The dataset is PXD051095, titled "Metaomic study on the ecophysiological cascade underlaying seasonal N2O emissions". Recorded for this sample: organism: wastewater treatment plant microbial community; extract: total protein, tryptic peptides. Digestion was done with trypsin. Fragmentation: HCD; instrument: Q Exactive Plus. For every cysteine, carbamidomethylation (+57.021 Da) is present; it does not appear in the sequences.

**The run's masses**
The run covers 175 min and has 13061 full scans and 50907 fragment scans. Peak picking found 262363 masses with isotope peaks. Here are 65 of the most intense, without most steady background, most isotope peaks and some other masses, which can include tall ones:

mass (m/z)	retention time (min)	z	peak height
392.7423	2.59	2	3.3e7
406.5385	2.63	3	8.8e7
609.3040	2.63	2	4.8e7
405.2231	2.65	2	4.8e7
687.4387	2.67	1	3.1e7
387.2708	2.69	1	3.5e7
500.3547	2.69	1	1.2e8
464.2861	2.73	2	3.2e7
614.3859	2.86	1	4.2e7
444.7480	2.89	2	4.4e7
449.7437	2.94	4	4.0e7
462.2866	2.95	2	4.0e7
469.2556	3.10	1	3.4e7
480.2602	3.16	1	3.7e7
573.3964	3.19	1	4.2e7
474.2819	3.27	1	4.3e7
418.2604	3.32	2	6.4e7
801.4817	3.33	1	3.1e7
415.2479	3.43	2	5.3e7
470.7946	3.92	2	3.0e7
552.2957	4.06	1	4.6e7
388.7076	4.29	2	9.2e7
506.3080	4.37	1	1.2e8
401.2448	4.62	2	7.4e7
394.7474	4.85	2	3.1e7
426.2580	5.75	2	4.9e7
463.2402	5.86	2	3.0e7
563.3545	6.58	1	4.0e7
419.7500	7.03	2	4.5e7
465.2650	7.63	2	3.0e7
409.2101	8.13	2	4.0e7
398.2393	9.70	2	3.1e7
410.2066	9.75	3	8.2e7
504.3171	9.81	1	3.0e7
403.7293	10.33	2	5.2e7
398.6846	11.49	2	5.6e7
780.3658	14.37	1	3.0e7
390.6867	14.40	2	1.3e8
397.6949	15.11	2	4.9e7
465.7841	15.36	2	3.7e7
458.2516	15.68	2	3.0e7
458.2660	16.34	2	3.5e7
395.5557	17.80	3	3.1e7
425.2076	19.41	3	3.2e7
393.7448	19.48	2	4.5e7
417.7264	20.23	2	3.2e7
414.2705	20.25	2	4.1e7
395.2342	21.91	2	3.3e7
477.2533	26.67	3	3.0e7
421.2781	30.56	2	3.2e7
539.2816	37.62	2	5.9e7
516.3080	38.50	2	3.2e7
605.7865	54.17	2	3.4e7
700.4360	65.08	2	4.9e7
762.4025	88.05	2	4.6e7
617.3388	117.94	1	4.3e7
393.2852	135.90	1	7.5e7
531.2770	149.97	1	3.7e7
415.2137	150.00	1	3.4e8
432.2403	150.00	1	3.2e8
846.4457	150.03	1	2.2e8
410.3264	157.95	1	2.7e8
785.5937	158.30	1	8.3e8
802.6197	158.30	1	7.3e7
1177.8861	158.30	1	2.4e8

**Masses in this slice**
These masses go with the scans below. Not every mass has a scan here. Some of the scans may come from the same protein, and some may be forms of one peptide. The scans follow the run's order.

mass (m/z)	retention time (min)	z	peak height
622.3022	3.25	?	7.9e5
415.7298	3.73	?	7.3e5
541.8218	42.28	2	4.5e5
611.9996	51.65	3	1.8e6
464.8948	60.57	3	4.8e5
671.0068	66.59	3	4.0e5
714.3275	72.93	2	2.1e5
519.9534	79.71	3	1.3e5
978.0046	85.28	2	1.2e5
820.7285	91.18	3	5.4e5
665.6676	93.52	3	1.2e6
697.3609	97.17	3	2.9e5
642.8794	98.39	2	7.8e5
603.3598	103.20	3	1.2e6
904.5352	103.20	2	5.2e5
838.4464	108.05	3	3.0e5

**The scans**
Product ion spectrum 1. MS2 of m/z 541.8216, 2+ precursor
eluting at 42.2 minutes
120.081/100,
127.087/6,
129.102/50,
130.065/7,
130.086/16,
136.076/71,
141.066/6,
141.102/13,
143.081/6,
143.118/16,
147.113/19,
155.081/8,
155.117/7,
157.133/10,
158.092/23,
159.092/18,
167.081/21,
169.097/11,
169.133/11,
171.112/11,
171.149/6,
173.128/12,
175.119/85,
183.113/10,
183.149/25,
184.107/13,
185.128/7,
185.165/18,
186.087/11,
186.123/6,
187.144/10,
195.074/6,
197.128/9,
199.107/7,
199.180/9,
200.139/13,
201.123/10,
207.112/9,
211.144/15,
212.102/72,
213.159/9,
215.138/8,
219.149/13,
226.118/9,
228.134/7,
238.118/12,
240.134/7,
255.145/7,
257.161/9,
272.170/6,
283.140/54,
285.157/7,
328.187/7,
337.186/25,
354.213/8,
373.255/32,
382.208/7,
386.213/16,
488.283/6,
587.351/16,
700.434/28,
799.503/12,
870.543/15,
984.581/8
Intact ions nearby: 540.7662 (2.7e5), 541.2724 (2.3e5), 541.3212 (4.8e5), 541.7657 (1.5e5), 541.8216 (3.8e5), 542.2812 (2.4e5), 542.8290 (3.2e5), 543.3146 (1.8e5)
Peptide call: PNAVIVDVVR isolated at M+1
Probability: 99%
Marked peaks:
mz,ion
175.119,y1
212.102,b2
283.140,b3
373.255,y3
700.434,y6
158.092,y1-NH3
587.351,y5
870.543,y8
184.107,a2
799.503,y7
257.161,y2-NH3
354.213,a4
984.581,y9
285.157,internal-NAV
328.187,internal-IVD
255.145,a3
382.208,b4
195.074,b2-NH3
488.283,y4

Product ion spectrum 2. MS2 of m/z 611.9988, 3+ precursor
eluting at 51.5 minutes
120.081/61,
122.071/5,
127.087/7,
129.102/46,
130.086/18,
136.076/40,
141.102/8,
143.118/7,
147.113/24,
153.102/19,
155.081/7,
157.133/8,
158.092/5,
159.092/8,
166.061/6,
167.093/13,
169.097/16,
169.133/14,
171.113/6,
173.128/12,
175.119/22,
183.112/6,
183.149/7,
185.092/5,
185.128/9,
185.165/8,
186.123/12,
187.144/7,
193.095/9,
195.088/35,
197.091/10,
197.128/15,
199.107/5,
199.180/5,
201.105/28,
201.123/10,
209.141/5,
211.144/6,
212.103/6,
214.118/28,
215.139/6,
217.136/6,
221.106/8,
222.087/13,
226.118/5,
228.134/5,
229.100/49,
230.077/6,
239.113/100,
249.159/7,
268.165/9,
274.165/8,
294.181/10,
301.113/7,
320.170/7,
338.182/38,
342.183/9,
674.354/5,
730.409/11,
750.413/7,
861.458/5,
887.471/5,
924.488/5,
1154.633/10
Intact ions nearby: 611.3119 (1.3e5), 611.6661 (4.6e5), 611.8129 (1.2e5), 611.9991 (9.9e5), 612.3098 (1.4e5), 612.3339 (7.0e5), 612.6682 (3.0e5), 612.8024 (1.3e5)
Peptide call: VNVN[+0.9840]GGAIALGHPLGASGTK
Probability: 60%
Marked peaks:
mz,ion
129.102,y1-H2O
214.118,b2
147.113,y1
130.086,y1-NH3
186.123,a2
730.409,y8
197.091,b2-NH3
924.488,y10

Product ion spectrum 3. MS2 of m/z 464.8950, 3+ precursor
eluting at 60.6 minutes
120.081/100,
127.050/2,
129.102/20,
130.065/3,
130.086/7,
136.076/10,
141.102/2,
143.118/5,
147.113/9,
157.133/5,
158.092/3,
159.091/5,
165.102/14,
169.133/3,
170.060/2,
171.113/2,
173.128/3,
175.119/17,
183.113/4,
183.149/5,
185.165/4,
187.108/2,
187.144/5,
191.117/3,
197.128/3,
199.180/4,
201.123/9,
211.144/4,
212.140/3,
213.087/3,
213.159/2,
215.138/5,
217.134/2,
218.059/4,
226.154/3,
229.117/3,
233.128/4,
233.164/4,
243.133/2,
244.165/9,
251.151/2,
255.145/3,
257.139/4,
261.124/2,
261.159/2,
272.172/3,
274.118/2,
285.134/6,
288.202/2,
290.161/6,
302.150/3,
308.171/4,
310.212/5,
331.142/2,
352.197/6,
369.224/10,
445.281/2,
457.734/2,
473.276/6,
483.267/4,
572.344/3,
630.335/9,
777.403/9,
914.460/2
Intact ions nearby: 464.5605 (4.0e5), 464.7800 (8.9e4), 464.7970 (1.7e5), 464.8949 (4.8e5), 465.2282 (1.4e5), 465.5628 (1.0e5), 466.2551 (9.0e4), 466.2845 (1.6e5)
Peptide call: FCGIHFFNPPR isolated at M+1
Probability: 99%
Marked peaks:
mz,ion
120.081,imm. F
175.119,y1
369.224,y3
630.335,y5
777.403,y6
352.197,y3-NH3
285.134,internal-HF
143.118,internal-GI-CO
483.267,y4
257.139,internal-HF-CO
308.171,internal-GIH
218.059,internal-CG
272.172,y2
158.092,y1-NH3
255.145,y2-NH3
914.460,y7
251.151,internal-IH
331.142,internal-CGI
457.734,y7(2+)
171.113,internal-GI

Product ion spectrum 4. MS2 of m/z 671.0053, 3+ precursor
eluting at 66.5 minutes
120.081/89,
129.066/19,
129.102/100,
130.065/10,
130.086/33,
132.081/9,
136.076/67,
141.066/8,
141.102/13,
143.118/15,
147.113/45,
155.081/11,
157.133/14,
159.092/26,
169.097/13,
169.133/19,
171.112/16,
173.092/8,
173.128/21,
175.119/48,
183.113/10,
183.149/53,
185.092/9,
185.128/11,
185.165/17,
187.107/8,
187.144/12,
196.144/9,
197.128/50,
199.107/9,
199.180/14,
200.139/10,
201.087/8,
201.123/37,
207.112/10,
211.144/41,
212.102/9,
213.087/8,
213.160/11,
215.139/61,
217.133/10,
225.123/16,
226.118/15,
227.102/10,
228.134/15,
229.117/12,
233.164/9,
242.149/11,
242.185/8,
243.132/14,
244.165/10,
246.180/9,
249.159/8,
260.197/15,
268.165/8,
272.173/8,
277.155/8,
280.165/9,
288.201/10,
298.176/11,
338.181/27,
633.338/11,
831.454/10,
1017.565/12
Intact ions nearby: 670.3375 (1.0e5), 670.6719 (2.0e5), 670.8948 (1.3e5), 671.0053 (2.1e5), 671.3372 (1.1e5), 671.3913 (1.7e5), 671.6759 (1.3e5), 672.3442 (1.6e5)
Peptide call: EIELKDKFENMGAQMVK isolated at M+1
Probability: 70%
Marked peaks:
mz,ion
129.102,y1-H2O
120.081,imm. F
215.139,a2
147.113,y1
130.086,y1-NH3
225.123,b2-H2O
243.132,b2
298.176,b5-H2O(2+)
633.338,y6
246.180,y2

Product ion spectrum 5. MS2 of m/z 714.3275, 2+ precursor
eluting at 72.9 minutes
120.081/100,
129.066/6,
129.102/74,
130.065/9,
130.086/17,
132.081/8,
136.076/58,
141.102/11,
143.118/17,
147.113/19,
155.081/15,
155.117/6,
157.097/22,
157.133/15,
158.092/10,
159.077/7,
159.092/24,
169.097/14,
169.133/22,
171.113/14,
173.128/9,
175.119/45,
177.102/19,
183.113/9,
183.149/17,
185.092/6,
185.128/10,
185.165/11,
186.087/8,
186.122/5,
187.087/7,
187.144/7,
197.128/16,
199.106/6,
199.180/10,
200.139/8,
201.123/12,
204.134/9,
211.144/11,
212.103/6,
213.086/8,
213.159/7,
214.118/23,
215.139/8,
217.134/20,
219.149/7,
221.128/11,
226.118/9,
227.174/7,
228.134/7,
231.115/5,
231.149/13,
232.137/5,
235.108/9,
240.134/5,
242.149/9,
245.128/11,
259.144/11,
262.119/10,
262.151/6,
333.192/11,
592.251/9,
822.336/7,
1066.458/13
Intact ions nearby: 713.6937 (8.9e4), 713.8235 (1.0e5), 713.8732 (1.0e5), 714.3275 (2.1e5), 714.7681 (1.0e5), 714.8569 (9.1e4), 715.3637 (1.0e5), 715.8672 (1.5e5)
Peptide call: GVGFPFTEGMNDR isolated at M+1
Probability: 99%
Marked peaks:
mz,ion
120.081,imm. F
129.102,a2
175.119,y1
214.118,b3
157.097,b2
1066.458,y9
158.092,y1-NH3
592.251,y5
822.336,y7
186.122,a3

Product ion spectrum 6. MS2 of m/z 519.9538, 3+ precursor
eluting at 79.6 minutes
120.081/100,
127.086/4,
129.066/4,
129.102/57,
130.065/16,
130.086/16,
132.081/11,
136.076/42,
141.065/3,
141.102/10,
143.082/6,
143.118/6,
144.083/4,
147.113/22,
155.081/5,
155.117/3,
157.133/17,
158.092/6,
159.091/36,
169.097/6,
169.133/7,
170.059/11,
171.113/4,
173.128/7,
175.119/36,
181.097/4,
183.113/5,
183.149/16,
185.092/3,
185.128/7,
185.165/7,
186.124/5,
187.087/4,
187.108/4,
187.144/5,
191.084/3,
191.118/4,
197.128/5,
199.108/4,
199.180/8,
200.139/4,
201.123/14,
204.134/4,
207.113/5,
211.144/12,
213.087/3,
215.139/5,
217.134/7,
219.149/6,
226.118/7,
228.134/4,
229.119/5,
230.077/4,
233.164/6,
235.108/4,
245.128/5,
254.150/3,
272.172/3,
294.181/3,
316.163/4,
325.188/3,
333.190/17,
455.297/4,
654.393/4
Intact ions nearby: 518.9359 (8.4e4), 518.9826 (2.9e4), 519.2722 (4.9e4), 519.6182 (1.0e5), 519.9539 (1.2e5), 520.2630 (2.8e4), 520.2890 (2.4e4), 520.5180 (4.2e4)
Peptide call: KNVIQALNDLDWK isolated at M+1
Probability: 65%
Marked peaks:
mz,ion
129.102,y1-H2O
159.091,imm. W
147.113,y1
333.190,y2
130.086,y1-NH3
226.118,b2-NH3
219.149,b4-H2O(2+)
455.297,b4
316.163,y2-NH3
654.393,b6
325.188,b3-NH3

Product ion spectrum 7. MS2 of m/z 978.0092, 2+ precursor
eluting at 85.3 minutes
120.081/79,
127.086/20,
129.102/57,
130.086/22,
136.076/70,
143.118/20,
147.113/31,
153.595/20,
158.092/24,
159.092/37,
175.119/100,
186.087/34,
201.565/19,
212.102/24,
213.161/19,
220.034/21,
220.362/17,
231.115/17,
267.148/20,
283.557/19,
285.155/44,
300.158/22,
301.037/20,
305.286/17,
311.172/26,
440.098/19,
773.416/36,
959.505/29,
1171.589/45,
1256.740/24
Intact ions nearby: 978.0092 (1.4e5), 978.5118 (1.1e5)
Peptide call: NAVLAAGWPDSVPATTIDR isolated at M+1
Probability: 90%
Marked peaks:
mz,ion
175.119,y1
1171.589,y11
285.155,b3
159.092,imm. W
773.416,y7
186.087,b2
959.505,y9
158.092,a2
267.148,b3-H2O

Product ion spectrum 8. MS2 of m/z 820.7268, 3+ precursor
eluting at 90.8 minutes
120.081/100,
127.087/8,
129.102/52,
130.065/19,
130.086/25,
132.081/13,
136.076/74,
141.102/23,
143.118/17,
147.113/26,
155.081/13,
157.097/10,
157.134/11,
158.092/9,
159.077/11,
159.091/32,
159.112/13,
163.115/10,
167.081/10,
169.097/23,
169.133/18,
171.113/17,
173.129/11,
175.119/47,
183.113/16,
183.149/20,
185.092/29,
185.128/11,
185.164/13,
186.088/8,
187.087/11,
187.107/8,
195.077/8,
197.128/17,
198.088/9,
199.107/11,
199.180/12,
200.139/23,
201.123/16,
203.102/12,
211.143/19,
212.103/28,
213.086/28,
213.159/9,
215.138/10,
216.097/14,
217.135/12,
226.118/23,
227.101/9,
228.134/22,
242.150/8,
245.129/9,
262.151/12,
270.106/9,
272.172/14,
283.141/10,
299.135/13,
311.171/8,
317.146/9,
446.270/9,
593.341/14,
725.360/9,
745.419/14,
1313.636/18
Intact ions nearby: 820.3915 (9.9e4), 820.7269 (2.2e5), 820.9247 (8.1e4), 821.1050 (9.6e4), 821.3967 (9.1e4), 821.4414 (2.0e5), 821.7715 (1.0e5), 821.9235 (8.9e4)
Peptide call: TTNIGGLNPDYPGDQWHFAISR isolated at M+1
Probability: 70%
Other possibilities: TTNIGGLN[+0.9840]PDYPGDQWHFAISR (prob. 20%)
Marked peaks for the leading candidate:
mz,ion
120.081,imm. F
136.076,imm. Y
175.119,y1
159.091,imm. W
185.092,b2-H2O
228.134,internal-IGG
1313.636,y11
593.341,y5
299.135,b3-H2O
203.102,b2
262.151,y2
446.270,y4
158.092,y1-NH3
317.146,b3
270.106,internal-PGD

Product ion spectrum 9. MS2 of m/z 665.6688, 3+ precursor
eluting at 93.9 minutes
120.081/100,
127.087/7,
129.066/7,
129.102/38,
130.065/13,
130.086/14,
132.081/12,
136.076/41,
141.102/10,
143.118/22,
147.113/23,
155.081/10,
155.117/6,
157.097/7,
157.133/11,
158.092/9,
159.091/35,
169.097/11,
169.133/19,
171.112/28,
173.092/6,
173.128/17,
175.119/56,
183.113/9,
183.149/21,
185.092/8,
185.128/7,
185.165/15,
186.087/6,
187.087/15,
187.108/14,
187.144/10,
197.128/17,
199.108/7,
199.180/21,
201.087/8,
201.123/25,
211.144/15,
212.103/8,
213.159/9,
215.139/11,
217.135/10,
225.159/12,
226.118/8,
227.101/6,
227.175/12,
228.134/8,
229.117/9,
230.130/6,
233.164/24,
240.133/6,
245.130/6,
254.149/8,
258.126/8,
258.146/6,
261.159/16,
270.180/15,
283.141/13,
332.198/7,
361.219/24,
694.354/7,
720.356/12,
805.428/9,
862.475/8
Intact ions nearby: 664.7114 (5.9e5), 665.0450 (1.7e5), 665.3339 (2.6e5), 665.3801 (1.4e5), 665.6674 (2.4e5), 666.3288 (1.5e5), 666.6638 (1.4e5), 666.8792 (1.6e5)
Peptide call: LFGAEPANFLDVGGGATTEK isolated at M+1
Probability: 45%
Marked peaks:
mz,ion
120.081,imm. F
129.102,y1-H2O
233.164,a2
147.113,y1
261.159,b2
130.086,y1-NH3
283.141,internal-PAN
720.356,y8
258.146,y2-H2O
186.087,internal-GGA

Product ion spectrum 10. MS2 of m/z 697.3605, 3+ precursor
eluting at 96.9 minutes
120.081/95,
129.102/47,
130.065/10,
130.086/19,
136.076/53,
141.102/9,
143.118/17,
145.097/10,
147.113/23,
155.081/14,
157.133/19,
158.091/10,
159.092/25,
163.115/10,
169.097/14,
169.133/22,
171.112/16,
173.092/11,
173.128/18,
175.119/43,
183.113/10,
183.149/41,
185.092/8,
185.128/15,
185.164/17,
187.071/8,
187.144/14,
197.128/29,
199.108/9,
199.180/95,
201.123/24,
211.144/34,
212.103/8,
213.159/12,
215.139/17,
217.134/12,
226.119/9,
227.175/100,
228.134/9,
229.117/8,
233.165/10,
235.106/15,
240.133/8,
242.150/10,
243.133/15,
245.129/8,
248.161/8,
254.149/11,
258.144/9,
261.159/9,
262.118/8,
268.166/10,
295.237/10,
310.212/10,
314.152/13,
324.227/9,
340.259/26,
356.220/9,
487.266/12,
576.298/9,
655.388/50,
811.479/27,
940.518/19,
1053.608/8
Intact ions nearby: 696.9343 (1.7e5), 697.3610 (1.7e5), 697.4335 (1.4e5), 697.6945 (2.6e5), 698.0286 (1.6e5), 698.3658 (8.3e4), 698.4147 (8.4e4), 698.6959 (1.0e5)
Peptide call: ILSDSGLPIITADSMADAATK
Probability: 40%
Marked peaks:
mz,ion
227.175,b2
199.180,a2
129.102,y1-H2O
147.113,y1
130.086,y1-NH3
576.298,y6
248.161,y2

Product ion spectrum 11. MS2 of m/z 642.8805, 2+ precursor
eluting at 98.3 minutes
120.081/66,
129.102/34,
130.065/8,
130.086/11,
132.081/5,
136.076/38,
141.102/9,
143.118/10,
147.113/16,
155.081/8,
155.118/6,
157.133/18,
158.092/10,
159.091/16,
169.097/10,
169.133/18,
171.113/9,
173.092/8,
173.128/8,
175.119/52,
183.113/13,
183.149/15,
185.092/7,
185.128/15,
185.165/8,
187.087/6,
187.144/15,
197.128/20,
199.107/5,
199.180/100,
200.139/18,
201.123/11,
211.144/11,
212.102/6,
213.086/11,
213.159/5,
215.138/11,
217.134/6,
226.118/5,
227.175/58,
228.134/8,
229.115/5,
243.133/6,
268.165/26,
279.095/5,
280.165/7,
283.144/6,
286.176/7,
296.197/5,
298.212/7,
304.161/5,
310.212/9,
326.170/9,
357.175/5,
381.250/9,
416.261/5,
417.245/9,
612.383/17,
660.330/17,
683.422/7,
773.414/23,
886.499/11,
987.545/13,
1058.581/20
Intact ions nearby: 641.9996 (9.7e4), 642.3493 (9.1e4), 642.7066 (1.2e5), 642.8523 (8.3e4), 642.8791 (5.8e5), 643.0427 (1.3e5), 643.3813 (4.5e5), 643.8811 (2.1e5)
Peptide call: LLATLLNELER
Probability: 99%
Marked peaks:
mz,ion
199.180,a2
227.175,b2
175.119,y1
268.165,internal-LAT-H2O
773.414,y6
1058.581,y9
660.330,y5
987.545,y8
886.499,y7
158.092,y1-NH3
417.245,y3
381.250,b4-H2O
298.212,b3
286.176,internal-LAT
304.161,y2
357.175,internal-LNE

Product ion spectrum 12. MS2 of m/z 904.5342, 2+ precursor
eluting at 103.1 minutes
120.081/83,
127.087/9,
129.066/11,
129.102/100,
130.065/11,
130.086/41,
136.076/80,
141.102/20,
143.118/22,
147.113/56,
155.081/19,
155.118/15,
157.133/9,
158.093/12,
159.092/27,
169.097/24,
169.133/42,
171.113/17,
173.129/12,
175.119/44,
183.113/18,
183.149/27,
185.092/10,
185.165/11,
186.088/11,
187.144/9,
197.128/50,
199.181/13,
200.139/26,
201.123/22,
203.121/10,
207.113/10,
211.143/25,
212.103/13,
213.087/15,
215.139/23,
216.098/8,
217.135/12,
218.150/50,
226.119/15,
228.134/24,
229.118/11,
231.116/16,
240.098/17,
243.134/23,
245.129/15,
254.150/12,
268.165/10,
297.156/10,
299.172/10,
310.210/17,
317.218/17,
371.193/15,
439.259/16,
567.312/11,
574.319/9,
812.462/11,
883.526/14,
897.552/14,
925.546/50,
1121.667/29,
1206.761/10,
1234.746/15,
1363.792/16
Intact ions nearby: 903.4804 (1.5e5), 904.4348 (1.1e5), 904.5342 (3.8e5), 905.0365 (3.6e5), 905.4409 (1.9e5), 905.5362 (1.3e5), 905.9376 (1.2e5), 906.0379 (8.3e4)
Peptide call: ISNIRDLLPVLEQVAK
Probability: 99%
Marked peaks:
mz,ion
129.102,y1-H2O
147.113,y1
925.546,b8
218.150,y2
130.086,y1-NH3
1121.667,b10
200.139,y2-H2O
201.123,b2
183.113,b2-H2O
310.210,internal-LPV
317.218,y3
1363.792,b12
371.193,internal-LEQ
1234.746,b11
883.526,y8
897.552,a8
173.129,a2
812.462,b7
567.312,internal-PVLEQ
299.172,internal-QVA
1206.761,a11
297.156,b3-H2O
574.319,y5

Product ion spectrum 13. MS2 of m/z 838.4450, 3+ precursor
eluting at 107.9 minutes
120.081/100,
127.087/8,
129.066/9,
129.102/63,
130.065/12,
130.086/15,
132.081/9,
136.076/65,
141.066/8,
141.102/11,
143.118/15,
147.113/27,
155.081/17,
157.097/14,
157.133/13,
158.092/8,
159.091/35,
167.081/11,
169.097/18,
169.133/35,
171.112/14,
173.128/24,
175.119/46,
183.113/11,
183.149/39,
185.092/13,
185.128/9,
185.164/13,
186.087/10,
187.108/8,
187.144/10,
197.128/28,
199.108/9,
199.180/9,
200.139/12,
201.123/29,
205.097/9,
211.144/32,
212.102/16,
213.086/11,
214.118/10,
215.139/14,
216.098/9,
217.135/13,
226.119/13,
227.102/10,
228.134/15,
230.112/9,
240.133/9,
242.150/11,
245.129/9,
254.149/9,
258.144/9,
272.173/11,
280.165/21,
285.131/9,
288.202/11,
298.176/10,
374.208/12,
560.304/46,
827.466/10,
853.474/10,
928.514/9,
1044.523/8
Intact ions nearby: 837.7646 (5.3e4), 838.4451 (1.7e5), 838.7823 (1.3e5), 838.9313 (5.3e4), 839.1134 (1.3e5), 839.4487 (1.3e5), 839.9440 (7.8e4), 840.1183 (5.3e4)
Peptide call: FHAFSLAGVNPVTMLTGPIPSTQK
Probability: 60%
Marked peaks:
mz,ion
120.081,imm. F
129.102,y1-H2O
560.304,y5
147.113,y1
280.165,internal-PVT-H2O
228.134,internal-AGV
130.086,y1-NH3
242.150,internal-LAG
298.176,internal-PVT
827.466,y8
285.131,b2
258.144,y2-NH3
928.514,y9
1044.523,b10

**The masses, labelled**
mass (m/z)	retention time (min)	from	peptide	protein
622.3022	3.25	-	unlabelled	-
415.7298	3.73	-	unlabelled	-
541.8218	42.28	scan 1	PNAVIVDVVR isolated at M+1	Acetyl-CoA acetyltransferase (R4Z7D7)
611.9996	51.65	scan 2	VNVN[+0.9840]GGAIALGHPLGASGTK (uncertain)	Acetyl-CoA acetyltransferase (R4Z7D7), if the peptide is right
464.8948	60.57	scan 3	FCGIHFFNPPR isolated at M+1	3-hydroxyacyl-CoA dehydrogenase (A0A285BVH1)
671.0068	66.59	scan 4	EIELKDKFENMGAQMVK isolated at M+1 (uncertain)	groEL, if the peptide is right
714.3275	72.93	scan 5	GVGFPFTEGMNDR isolated at M+1	Acetyl-CoA acetyltransferase (R4Z7D7)
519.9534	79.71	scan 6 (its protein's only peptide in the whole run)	KNVIQALNDLDWK isolated at M+1 (uncertain)	Beta-methylmalyl-CoA/L-malyl-CoA lyase (A0A2T5IRJ8), if the peptide is right (rests on one peptide)
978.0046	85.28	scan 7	NAVLAAGWPDSVPATTIDR isolated at M+1	Acetyl-CoA acetyltransferase (R4Z7D7)
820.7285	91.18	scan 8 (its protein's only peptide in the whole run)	TTNIGGLNPDYPGDQWHFAISR isolated at M+1 (uncertain)	Beta-methylmalyl-CoA/L-malyl-CoA lyase (A0A2T5IRJ8) (rests on one peptide)
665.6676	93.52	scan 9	LFGAEPANFLDVGGGATTEK isolated at M+1 (only a guess)	sucC, if the peptide is right
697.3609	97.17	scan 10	ILSDSGLPIITADSMADAATK (only a guess)	sucC, if the peptide is right
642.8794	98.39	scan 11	LLATLLNELER	Acetyl-CoA acetyltransferase (R4Z7D7)
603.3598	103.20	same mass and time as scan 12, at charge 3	ISNIRDLLPVLEQVAK	groEL
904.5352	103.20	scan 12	ISNIRDLLPVLEQVAK	groEL
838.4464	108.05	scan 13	FHAFSLAGVNPVTMLTGPIPSTQK (uncertain)	Acetyl-CoA acetyltransferase (R4Z7D7), if the peptide is right

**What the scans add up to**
- Scans 1, 5, 7 and 11: 4 peptides of Acetyl-CoA acetyltransferase (BN381_70026, R4Z7D7, Candidatus Neomicrothrix). These scans cover residues 2-11, 69-87, 131-143 and 366-376 of its 402 residues. Scans 2 and 13 may belong here too.